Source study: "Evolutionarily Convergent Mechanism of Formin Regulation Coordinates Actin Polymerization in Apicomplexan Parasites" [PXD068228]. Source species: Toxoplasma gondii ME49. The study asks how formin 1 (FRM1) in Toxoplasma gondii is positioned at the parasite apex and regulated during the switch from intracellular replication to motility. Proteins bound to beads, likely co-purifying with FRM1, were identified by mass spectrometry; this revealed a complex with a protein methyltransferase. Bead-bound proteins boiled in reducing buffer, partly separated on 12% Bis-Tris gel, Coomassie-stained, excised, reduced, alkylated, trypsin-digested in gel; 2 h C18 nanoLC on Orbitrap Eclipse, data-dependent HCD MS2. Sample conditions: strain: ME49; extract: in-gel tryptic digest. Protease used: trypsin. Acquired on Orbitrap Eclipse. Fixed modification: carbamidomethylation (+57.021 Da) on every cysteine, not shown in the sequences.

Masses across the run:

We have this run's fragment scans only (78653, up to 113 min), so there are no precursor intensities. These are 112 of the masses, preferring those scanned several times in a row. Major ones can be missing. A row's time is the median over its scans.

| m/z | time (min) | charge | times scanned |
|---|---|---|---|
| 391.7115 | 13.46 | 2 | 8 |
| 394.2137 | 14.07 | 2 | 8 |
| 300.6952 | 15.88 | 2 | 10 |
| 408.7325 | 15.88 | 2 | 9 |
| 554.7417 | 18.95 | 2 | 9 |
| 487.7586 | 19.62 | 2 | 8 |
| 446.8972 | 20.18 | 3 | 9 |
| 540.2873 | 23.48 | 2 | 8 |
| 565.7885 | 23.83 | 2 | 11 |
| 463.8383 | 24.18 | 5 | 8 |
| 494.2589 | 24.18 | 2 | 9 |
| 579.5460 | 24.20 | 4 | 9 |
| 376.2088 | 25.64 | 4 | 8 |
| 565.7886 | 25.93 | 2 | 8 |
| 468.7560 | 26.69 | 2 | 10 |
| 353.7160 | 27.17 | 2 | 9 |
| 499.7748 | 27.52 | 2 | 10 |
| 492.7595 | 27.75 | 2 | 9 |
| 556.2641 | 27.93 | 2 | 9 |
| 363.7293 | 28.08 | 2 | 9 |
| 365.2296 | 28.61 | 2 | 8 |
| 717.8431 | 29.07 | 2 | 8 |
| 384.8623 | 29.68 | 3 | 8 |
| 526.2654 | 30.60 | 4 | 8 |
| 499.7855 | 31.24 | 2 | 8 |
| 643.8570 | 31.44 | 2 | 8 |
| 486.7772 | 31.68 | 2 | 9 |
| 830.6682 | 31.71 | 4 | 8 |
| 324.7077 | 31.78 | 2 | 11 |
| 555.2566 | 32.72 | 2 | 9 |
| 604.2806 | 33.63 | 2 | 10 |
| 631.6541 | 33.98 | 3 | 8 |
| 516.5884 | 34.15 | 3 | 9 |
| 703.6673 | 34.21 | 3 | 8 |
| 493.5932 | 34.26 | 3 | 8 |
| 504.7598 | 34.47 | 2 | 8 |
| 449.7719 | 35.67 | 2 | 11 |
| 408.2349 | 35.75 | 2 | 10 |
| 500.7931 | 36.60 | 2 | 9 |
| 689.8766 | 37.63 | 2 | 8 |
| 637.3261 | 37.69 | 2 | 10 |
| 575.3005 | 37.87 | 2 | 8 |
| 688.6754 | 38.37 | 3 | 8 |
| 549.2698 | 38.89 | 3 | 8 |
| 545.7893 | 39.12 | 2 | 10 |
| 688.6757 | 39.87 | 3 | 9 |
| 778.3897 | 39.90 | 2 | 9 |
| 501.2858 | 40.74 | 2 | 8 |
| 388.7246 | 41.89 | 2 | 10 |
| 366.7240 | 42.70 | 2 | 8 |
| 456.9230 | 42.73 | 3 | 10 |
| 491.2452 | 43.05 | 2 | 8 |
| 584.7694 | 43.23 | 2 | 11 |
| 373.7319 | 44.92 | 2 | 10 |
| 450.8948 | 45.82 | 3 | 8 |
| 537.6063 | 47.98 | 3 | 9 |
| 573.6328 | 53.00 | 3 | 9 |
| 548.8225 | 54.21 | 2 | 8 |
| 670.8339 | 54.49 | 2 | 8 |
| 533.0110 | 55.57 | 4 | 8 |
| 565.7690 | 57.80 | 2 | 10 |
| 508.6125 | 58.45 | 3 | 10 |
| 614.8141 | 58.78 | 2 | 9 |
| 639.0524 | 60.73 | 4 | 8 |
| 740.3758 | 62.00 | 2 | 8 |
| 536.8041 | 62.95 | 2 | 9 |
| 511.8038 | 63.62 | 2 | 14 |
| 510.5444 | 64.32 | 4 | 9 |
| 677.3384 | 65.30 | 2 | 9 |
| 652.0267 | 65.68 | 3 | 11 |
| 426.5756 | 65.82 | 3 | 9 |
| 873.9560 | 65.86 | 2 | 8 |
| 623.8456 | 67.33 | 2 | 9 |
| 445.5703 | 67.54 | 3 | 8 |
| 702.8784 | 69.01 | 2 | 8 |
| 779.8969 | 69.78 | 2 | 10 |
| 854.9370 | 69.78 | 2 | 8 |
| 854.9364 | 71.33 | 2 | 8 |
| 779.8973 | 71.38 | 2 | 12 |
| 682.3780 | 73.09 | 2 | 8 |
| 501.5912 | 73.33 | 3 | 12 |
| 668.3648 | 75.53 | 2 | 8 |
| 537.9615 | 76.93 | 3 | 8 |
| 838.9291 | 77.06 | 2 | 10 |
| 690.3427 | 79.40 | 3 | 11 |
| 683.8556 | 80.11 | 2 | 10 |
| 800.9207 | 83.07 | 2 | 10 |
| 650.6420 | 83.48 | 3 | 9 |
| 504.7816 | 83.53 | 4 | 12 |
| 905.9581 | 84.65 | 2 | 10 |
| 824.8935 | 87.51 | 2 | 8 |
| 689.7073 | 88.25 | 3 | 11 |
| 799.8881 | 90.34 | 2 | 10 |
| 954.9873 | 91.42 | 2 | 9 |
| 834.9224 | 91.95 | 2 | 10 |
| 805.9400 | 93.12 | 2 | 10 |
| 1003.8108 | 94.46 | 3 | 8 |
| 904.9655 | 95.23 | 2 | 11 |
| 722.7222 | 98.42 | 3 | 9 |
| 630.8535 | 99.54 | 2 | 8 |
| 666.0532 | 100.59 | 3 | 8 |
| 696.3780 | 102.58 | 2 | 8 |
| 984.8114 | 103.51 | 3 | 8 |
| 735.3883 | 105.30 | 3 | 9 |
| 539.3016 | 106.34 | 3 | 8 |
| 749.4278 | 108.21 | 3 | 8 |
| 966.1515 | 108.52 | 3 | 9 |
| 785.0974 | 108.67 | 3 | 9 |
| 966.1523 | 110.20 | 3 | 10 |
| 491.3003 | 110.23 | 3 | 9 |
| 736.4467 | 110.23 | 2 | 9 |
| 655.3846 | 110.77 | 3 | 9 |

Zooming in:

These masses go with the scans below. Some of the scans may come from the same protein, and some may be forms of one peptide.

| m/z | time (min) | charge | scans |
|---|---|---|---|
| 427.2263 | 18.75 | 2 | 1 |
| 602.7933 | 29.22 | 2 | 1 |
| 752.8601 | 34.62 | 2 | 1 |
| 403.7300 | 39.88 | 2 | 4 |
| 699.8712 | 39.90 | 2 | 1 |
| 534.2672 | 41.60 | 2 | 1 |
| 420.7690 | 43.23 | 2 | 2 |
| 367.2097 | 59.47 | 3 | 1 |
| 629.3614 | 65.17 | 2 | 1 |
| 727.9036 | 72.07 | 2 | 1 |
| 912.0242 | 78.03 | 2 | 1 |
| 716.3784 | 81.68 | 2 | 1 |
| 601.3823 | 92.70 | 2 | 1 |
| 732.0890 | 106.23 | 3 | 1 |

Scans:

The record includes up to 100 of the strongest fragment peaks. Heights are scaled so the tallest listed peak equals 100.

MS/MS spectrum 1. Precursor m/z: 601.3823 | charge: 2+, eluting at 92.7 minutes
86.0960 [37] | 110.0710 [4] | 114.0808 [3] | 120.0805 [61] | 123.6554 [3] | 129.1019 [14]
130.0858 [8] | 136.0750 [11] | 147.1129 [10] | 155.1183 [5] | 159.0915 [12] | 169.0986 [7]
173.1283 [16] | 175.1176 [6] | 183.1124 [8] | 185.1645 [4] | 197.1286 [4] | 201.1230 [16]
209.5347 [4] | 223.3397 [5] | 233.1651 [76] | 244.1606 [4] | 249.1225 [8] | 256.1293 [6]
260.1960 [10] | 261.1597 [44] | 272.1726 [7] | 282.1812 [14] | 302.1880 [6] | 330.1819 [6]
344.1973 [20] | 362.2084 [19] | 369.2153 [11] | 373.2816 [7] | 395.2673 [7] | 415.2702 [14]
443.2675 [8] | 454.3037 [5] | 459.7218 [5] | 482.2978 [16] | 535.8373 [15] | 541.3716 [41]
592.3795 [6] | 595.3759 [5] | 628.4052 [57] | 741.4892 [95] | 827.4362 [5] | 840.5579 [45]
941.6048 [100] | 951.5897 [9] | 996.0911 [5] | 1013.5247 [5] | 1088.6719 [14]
Putative peptide: LFTVLSPALLK
Match confidence: very strong
Could also be: n/a
Fragment assignments:
147.1129 y_1
260.1960 y_2
373.2816 y_3
541.3716 y_5
628.4052 y_6
741.4892 y_7
840.5579 y_8
941.6048 y_9
1088.6719 y_10
261.1597 b_2
362.2084 b_3
129.1019 y_1-H2O
130.0858 y_1-NH3
535.8373 y_10-H2O++
344.1973 b_3-H2O
443.2675 b_4-H2O
233.1651 a_2
592.3795 prec-H2O++
169.0986 int. PA
173.1283 int. TV-CO
183.1124 int. TV-H2O
201.1230 int. TV
249.1225 int. FT
256.1293 int. SPA
282.1812 int. PAL
369.2153 int. LSPA
395.2673 int. PALL
86.0960 imm L/I
120.0805 imm F

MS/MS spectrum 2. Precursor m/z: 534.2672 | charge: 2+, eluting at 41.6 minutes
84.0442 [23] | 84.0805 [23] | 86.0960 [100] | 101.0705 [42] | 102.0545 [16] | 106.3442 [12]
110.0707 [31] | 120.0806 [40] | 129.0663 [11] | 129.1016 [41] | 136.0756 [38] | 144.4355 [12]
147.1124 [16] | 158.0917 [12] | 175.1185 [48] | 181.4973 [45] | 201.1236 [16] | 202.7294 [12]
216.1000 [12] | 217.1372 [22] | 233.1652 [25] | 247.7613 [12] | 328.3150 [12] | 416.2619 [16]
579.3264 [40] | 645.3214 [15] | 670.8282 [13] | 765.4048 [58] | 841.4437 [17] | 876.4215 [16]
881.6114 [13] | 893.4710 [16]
Putative peptide: SSQWYLQR
Match confidence: very strong
Could also be: n/a
Fragment assignments:
175.1185 y_1
416.2619 y_3
579.3264 y_4
765.4048 y_5
893.4710 y_6
158.0917 y_1-NH3
216.1000 int. SQ
84.0442 imm Q-NH3
86.0960 imm L/I
101.0705 imm Q
136.0756 imm Y

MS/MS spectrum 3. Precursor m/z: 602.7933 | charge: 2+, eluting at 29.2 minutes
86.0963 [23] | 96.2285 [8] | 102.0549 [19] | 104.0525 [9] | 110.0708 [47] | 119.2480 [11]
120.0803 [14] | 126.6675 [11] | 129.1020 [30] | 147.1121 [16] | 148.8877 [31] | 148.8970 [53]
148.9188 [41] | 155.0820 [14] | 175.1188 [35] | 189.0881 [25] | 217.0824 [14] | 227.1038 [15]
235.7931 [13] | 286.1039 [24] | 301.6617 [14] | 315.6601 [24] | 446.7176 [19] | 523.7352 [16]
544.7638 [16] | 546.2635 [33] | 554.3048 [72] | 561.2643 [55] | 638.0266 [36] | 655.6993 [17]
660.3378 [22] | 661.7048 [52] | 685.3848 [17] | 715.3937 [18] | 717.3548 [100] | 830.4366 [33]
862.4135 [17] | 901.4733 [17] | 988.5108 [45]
Putative peptide: SESALGVAAEDR
Match confidence: very strong
Could also be: n/a
Fragment assignments:
175.1188 y_1
561.2643 y_5
660.3378 y_6
717.3548 y_7
830.4366 y_8
901.4733 y_9
988.5108 y_10
217.0824 b_2
286.1039 b_3-H2O
189.0881 a_2
86.0963 imm L/I
102.0549 imm E

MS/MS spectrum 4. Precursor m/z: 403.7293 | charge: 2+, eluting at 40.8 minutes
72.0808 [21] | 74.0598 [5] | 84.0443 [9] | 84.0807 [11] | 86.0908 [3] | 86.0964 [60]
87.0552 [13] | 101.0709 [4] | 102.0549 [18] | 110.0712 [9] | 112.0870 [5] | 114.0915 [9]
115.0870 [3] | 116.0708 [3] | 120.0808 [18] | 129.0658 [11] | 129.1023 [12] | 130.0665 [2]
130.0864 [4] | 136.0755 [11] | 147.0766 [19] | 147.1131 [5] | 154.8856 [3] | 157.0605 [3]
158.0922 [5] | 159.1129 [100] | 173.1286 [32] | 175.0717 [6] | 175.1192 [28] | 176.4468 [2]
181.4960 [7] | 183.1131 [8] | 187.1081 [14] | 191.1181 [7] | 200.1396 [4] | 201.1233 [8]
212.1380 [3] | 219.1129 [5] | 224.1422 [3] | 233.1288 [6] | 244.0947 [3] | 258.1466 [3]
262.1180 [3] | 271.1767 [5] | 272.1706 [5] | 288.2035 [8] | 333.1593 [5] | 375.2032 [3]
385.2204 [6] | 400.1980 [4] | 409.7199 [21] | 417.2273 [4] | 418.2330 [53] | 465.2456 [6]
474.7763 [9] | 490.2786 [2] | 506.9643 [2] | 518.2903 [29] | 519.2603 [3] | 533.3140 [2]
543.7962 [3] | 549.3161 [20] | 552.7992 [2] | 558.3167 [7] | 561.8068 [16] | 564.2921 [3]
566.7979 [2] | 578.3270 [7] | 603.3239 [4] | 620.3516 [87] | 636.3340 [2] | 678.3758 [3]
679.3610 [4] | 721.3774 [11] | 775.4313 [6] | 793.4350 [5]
Putative peptide: SVAFNLR
Match confidence: strong
Could also be: n/a
Fragment assignments:
175.1192 y_1
288.2035 y_2
549.3161 y_4
620.3516 y_5
187.1081 b_2
258.1466 b_3
519.2603 b_5
158.0922 y_1-NH3
271.1767 y_2-NH3
385.2204 y_3-NH3
603.3239 y_5-NH3
159.1129 a_2
191.1181 int. AF-CO
219.1129 int. AF
262.1180 int. FN
333.1593 int. AFN
375.2032 int. FNL
72.0808 imm V
86.0964 imm L/I
87.0552 imm N
112.0870 imm R-NH3
120.0808 imm F

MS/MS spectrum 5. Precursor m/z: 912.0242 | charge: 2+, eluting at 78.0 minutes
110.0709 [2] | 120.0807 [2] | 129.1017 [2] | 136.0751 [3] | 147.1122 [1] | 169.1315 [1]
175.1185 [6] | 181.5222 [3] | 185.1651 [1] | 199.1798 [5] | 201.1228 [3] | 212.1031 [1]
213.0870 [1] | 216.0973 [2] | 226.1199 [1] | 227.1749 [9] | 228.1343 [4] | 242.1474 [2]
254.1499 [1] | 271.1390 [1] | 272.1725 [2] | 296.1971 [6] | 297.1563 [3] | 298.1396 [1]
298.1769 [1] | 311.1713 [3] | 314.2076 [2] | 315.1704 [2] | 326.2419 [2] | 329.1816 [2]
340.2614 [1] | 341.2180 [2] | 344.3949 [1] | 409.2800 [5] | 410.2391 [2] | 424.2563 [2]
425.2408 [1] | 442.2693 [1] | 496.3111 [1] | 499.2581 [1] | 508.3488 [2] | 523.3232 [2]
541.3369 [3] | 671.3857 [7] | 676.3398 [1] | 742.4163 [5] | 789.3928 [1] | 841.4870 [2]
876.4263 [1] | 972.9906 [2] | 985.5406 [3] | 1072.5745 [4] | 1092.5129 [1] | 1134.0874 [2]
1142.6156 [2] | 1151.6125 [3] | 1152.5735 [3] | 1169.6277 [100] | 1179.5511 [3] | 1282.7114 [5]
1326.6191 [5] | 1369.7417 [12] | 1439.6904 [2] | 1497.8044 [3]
Putative peptide: LLVQSLPSGSVAPTLNAR
Match confidence: very strong
Could also be: n/a
Fragment assignments:
175.1185 y_1
671.3857 y_6
742.4163 y_7
841.4870 y_8
985.5406 y_10
1072.5745 y_11
1169.6277 y_12
1282.7114 y_13
1369.7417 y_14
1497.8044 y_15
227.1749 b_2
326.2419 b_3
541.3369 b_5
1151.6125 y_12-H2O
523.3232 b_5-H2O
199.1798 a_2
201.1228 int. SL
216.0973 int. QS
228.1343 int. VQ
298.1769 int. SLP
311.1713 int. QSL-H2O
329.1816 int. QSL
341.2180 int. LVQ

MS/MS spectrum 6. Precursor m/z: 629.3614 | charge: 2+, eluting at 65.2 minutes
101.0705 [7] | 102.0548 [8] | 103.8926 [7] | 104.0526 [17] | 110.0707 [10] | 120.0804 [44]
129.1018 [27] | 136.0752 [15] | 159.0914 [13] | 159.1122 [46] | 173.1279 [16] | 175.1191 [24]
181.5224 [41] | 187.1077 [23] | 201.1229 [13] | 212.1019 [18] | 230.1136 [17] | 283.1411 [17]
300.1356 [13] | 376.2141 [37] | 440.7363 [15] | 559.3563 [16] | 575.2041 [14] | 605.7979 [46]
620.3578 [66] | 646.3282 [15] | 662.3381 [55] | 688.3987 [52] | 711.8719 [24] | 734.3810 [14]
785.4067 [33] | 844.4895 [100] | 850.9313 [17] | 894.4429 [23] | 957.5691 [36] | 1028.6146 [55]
Putative peptide: QTALGVETLVAR
Match confidence: very strong
Could also be: n/a
Fragment assignments:
175.1191 y_1
559.3563 y_5
688.3987 y_6
844.4895 y_8
957.5691 y_9
1028.6146 y_10
230.1136 b_2
212.1019 b_2-H2O
283.1411 b_3-H2O
101.0705 a_1
620.3578 prec-H2O++
102.0548 imm E

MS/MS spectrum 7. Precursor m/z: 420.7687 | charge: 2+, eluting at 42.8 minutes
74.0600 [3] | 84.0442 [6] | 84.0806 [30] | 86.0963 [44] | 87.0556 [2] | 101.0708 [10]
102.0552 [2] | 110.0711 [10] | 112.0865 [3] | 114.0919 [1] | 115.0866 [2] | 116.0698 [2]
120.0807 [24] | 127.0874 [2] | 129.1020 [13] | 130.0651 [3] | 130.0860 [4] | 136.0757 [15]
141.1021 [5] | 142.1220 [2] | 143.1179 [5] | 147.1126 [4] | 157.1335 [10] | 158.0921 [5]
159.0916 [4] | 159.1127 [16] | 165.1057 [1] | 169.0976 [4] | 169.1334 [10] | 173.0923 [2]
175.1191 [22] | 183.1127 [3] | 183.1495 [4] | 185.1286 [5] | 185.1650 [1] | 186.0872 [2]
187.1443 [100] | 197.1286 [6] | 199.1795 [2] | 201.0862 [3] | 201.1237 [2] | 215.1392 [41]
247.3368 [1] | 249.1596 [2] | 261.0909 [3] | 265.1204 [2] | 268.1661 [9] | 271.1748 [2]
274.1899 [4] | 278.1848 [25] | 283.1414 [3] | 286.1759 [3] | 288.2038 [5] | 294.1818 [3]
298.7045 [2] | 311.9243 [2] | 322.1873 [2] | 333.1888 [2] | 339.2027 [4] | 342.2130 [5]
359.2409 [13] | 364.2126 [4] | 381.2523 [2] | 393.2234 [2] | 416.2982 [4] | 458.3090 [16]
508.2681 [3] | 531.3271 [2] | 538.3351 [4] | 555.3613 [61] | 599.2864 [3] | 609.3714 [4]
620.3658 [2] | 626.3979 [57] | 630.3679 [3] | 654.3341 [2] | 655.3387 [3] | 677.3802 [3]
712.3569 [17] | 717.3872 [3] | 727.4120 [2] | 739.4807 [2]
Putative peptide: TLAPVALR
Match confidence: very strong
Could also be: n/a
Fragment assignments:
175.1191 y_1
288.2038 y_2
359.2409 y_3
458.3090 y_4
555.3613 y_5
278.1848 y_5++
626.3979 y_6
739.4807 y_7
215.1392 b_2
286.1759 b_3
158.0921 y_1-NH3
271.1748 y_2-NH3
342.2130 y_3-NH3
538.3351 y_5-NH3
609.3714 y_6-NH3
197.1286 b_2-H2O
268.1661 b_3-H2O
74.0600 a_1
187.1443 a_2
141.1021 int. AP-CO
157.1335 int. LA-CO
169.0976 int. AP
185.1286 int. LA
339.2027 int. APVA
381.2523 int. LAPV
86.0963 imm L/I
112.0865 imm R-NH3

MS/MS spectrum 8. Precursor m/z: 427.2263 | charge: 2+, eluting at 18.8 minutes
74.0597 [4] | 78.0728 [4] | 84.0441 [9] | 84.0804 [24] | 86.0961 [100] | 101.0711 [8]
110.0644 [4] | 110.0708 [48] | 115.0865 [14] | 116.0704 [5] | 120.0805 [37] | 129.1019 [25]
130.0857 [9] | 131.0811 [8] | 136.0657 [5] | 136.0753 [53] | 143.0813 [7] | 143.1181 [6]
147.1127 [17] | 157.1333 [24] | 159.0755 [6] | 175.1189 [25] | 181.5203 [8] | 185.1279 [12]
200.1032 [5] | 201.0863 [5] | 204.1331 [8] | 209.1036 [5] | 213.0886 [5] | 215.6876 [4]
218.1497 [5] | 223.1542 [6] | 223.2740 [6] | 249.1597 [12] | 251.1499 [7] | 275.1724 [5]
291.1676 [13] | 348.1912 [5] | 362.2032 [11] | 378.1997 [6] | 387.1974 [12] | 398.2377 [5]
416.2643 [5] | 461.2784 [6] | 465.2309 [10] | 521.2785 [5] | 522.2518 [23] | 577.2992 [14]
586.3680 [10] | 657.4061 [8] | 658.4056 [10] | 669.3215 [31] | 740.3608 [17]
Putative peptide: LAFGSSSGK
Match confidence: very strong
Could also be: n/a
Fragment assignments:
147.1127 y_1
204.1331 y_2
291.1676 y_3
378.1997 y_4
465.2309 y_5
522.2518 y_6
669.3215 y_7
740.3608 y_8
185.1279 b_2
129.1019 y_1-H2O
130.0857 y_1-NH3
157.1333 a_2
84.0804 imm K-NH3
86.0961 imm L/I
120.0805 imm F

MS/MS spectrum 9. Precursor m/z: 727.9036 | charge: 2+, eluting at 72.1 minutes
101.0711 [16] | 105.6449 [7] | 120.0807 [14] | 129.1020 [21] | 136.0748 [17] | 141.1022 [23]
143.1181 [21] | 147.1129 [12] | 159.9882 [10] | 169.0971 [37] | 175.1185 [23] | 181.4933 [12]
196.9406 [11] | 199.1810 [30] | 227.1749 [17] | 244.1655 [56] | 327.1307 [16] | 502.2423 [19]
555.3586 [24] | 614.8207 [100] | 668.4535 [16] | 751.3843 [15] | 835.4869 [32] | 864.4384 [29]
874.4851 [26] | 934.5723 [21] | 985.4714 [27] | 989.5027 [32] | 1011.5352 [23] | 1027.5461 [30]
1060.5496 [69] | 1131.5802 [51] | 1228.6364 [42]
Putative peptide: LLPAADFQQNLPK
Match confidence: very strong
Could also be: n/a
Fragment assignments:
147.1129 y_1
244.1655 y_2
874.4851 y_7
989.5027 y_8
1060.5496 y_9
1131.5802 y_10
1228.6364 y_11
614.8207 y_11++
227.1749 b_2
129.1020 y_1-H2O
199.1810 a_2
141.1022 int. PA-CO
169.0971 int. PA
101.0711 imm Q
120.0807 imm F

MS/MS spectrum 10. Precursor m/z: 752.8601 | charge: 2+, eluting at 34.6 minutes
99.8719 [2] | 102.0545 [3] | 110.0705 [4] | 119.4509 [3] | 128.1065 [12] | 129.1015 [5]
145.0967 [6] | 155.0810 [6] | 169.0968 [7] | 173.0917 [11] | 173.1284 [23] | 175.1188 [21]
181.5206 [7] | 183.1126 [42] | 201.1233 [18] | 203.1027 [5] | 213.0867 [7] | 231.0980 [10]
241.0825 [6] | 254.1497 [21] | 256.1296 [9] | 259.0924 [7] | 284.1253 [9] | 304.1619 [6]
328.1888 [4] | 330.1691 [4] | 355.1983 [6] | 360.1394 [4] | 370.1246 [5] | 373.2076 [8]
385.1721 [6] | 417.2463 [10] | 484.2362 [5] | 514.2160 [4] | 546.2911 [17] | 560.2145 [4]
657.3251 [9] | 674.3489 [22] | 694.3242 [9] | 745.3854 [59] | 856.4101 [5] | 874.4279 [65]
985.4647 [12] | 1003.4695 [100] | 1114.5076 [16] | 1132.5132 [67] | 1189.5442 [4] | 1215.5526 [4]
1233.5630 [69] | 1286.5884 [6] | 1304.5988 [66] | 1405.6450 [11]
Putative peptide: VTATEEEAQEIER
Match confidence: very strong
Could also be: n/a
Fragment assignments:
175.1188 y_1
304.1619 y_2
417.2463 y_3
546.2911 y_4
674.3489 y_5
745.3854 y_6
874.4279 y_7
1003.4695 y_8
1132.5132 y_9
1233.5630 y_10
1304.5988 y_11
1405.6450 y_12
201.1233 b_2
373.2076 b_4
657.3251 y_5-NH3
856.4101 y_7-H2O
985.4647 y_8-H2O
1114.5076 y_9-H2O
1215.5526 y_10-H2O
1286.5884 y_11-H2O
694.3242 y_12-H2O++
183.1126 b_2-H2O
254.1497 b_3-H2O
355.1983 b_4-H2O
484.2362 b_5-H2O
173.1284 a_2
145.0967 int. TA-CO
155.0810 int. TA-H2O
173.0917 int. TA
203.1027 int. TE-CO
213.0867 int. TE-H2O
231.0980 int. TE
241.0825 int. EE-H2O
259.0924 int. EE
360.1394 int. TEE
102.0545 imm E

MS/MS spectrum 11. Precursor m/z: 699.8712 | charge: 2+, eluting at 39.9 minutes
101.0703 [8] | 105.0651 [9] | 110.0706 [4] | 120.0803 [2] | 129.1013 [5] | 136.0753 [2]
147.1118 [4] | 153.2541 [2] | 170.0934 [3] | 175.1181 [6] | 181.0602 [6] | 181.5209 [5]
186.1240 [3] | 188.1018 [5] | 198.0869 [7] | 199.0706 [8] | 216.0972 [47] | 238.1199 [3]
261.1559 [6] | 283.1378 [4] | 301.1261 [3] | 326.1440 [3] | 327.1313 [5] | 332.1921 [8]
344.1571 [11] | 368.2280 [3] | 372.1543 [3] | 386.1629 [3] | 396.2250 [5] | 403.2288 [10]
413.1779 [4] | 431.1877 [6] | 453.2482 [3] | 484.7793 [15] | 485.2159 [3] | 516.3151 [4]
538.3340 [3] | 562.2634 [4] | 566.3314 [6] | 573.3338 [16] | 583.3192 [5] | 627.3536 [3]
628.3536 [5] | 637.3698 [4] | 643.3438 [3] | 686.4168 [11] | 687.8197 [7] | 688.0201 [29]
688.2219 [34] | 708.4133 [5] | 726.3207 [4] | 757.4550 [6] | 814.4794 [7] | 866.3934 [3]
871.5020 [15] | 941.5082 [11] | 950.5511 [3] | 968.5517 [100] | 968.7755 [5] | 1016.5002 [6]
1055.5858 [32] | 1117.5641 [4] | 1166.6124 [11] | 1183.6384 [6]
Putative peptide: SQQSPGGALGLAAGGK
Match confidence: very strong
Could also be: n/a
Fragment assignments:
147.1118 y_1
261.1559 y_3
332.1921 y_4
403.2288 y_5
516.3151 y_6
573.3338 y_7
686.4168 y_8
757.4550 y_9
814.4794 y_10
871.5020 y_11
968.5517 y_12
484.7793 y_12++
1055.5858 y_13
1183.6384 y_14
216.0972 b_2
344.1571 b_3
431.1877 b_4
129.1013 y_1-H2O
186.1240 y_2-H2O
1166.6124 y_14-NH3
583.3192 y_14-H2O++
198.0869 b_2-H2O
199.0706 b_2-NH3
326.1440 b_3-H2O
327.1313 b_3-NH3
413.1779 b_4-H2O
866.3934 b_10-NH3
188.1018 a_2
283.1378 int. PGGA
396.2250 int. PGGAL
453.2482 int. PGGALG
101.0703 imm Q

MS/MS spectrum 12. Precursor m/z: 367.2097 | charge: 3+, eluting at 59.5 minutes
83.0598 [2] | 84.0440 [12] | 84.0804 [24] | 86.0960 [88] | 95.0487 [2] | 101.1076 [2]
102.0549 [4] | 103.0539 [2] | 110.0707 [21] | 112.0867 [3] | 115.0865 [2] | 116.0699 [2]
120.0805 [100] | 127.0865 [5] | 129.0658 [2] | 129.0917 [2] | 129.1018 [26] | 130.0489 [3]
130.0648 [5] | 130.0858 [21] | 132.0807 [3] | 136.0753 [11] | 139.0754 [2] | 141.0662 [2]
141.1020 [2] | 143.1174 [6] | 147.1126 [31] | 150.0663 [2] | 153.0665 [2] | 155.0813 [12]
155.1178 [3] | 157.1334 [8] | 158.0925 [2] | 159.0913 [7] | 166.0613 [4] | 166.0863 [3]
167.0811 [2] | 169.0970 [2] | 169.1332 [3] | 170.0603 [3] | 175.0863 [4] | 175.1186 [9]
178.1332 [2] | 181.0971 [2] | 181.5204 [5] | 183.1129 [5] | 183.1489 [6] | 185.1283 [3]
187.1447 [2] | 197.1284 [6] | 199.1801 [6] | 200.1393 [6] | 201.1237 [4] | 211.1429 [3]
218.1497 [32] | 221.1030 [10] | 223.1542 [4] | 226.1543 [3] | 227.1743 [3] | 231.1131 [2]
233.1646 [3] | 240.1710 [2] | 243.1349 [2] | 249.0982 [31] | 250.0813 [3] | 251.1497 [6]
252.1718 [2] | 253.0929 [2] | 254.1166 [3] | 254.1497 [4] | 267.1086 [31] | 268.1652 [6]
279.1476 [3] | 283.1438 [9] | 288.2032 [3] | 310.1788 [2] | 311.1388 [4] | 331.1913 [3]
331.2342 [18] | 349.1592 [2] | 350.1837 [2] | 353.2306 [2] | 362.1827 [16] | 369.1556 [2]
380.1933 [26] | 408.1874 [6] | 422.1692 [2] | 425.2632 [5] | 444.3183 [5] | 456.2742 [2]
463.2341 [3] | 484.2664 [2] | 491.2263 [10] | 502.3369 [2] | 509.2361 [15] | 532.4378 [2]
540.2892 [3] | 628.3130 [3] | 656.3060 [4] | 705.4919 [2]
Putative peptide: EHLEFLLAK
Match confidence: very strong
Could also be: n/a
Fragment assignments:
147.1126 y_1
218.1497 y_2
331.2342 y_3
444.3183 y_4
267.1086 b_2
380.1933 b_3
509.2361 b_4
656.3060 b_5
129.1018 y_1-H2O
130.0858 y_1-NH3
200.1393 y_2-H2O
201.1237 y_2-NH3
249.0982 b_2-H2O
362.1827 b_3-H2O
491.2263 b_4-H2O
102.0549 a_1
628.3130 a_5
157.1334 int. LA-CO
185.1283 int. LA
199.1801 int. LL-CO
223.1542 int. HL-CO
227.1743 int. LL
243.1349 int. LE
251.1497 int. HL
84.0440 imm E-H2O
84.0804 imm K-NH3
86.0960 imm L/I
101.1076 imm K
110.0707 imm H
120.0805 imm F

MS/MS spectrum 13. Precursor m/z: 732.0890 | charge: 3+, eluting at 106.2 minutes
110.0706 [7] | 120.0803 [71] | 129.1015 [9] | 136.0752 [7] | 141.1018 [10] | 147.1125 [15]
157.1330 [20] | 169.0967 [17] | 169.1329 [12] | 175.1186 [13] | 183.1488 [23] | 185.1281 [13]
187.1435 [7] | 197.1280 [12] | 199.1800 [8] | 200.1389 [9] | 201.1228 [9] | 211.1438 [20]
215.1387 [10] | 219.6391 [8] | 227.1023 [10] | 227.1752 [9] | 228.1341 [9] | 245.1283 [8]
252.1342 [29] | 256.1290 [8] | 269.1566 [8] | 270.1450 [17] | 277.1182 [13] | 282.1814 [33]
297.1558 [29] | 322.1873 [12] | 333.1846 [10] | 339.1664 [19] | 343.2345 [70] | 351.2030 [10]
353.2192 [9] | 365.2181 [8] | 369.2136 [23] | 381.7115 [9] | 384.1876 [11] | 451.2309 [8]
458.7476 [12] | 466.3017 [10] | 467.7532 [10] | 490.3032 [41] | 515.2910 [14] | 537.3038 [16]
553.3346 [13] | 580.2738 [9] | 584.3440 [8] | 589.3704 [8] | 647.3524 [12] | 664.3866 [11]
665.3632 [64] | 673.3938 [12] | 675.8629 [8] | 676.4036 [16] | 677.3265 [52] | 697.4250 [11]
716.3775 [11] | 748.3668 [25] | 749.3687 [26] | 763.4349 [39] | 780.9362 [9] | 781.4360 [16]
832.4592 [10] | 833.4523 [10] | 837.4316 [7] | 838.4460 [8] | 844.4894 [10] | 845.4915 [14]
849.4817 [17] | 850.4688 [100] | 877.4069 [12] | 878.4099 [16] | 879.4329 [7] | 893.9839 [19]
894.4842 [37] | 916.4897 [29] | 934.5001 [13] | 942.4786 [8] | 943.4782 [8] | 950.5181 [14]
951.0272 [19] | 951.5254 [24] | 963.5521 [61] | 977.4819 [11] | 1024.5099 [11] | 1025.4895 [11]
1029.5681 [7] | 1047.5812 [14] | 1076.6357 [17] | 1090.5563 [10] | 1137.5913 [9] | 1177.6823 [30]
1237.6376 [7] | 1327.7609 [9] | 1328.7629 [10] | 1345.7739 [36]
Putative peptide: ALPLASPAQPATLLSSSVFPVK
Match confidence: very strong
Could also be: n/a
Fragment assignments:
147.1125 y_1
343.2345 y_3
490.3032 y_4
589.3704 y_5
676.4036 y_6
763.4349 y_7
850.4688 y_8
963.5521 y_9
1076.6357 y_10
1177.6823 y_11
1345.7739 y_13
673.3938 y_13++
185.1281 b_2
282.1814 b_3
466.3017 b_5
553.3346 b_6
849.4817 b_9
129.1015 y_1-H2O
664.3866 y_13-H2O++
832.4592 b_9-NH3
1327.7609 b_14-NH3
157.1330 a_2
252.1342 int. PAT-H2O
256.1290 int. ASP
270.1450 int. PAT
297.1558 int. PAQ
369.2136 int. PLAS
384.1876 int. SPAQ
537.3038 int. PLASPA
120.0803 imm F
1328.7629 b_14-NH3 isotope

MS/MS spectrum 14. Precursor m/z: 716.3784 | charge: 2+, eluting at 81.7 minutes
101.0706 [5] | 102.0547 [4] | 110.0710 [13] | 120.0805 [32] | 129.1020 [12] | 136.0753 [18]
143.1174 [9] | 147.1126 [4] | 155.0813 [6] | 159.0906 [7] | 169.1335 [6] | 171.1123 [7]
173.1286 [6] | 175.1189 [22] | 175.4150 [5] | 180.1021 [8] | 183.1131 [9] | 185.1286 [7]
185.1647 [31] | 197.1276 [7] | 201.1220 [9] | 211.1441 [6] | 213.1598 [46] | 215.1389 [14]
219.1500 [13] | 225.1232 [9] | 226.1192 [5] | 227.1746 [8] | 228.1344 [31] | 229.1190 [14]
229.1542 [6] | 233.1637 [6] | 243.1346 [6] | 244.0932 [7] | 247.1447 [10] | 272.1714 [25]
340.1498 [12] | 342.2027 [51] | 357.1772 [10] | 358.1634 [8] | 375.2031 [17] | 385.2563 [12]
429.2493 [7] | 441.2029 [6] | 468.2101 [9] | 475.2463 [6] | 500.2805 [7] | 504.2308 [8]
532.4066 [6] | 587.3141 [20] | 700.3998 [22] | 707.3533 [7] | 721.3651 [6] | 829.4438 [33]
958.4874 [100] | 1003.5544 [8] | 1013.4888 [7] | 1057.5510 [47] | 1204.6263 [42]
Putative peptide: GAVFVEEISDIPR
Match confidence: very strong
Could also be: n/a
Fragment assignments:
175.1189 y_1
272.1714 y_2
385.2563 y_3
500.2805 y_4
587.3141 y_5
700.3998 y_6
829.4438 y_7
958.4874 y_8
1057.5510 y_9
1204.6263 y_10
228.1344 b_3
375.2031 b_4
101.0706 a_2
143.1174 int. AV-CO
171.1123 int. AV
173.1286 int. IS-CO
183.1131 int. IS-H2O
201.1220 int. IS
211.1441 int. IP
215.1389 int. EI-CO
219.1500 int. VF-CO
225.1232 int. EI-H2O
229.1190 int. VE
243.1346 int. EI
247.1447 int. VF
340.1498 int. VEE-H2O
358.1634 int. VEE
102.0547 imm E
120.0805 imm F

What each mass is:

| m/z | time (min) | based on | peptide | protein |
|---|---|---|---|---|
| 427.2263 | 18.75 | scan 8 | LAFGSSSGK | Uncharacterized protein (S8ETA5) |
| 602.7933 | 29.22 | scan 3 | SESALGVAAEDR | BCS1 family isoform 9, putative (S8F6Y6) |
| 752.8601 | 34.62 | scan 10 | VTATEEEAQEIER | Uncharacterized protein (S8ETA5) |
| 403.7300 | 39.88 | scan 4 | SVAFNLR | Uncharacterized protein (S8ETA5) |
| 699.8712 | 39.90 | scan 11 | SQQSPGGALGLAAGGK | Uncharacterized protein (S8ETA5) |
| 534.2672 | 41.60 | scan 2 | SSQWYLQR | BCS1 family isoform 9, putative (S8F6Y6) |
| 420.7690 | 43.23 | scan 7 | TLAPVALR | Uncharacterized protein (S8ETA5) |
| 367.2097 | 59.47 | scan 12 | EHLEFLLAK | Uncharacterized protein (S8ETA5) |
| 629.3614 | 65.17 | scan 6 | QTALGVETLVAR | 4-hydroxy-3-methylbut-2-enyl diphosphate reductase (S8EUV8) |
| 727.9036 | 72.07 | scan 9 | LLPAADFQQNLPK | Uncharacterized protein (S8ETA5) |
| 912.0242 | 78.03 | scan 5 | LLVQSLPSGSVAPTLNAR | Uncharacterized protein (S8ETA5) |
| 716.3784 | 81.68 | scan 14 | GAVFVEEISDIPR | 4-hydroxy-3-methylbut-2-enyl diphosphate reductase (S8EUV8) |
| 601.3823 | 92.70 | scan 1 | LFTVLSPALLK | Uncharacterized protein (S8ETA5) |
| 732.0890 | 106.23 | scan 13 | ALPLASPAQPATLLSSSVFPVK | Uncharacterized protein (S8ETA5) |

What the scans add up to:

- Scans 1, 4, 5, 7, 8, 9, 10, 11, 12 and 13: 10 peptides of Uncharacterized protein (TGME49_216210, S8ETA5). These scans cover residues 670-680, 707-719, 836-857, 2006-2021, 2857-2874, 3301-3308, 3608-3616, 3660-3672, 3676-3682 and 3937-3945 of its 5565 residues.
- Scans 2 and 3: 2 peptides of BCS1 family isoform 9, putative (TGME49_243490, S8F6Y6). These scans cover residues 261-268 and 341-352 of its 533 residues.
- Scans 6 and 14: 2 peptides of 4-hydroxy-3-methylbut-2-enyl diphosphate reductase (TGME49_227420, S8EUV8). These scans cover residues 438-450 and 705-716 of its 718 residues.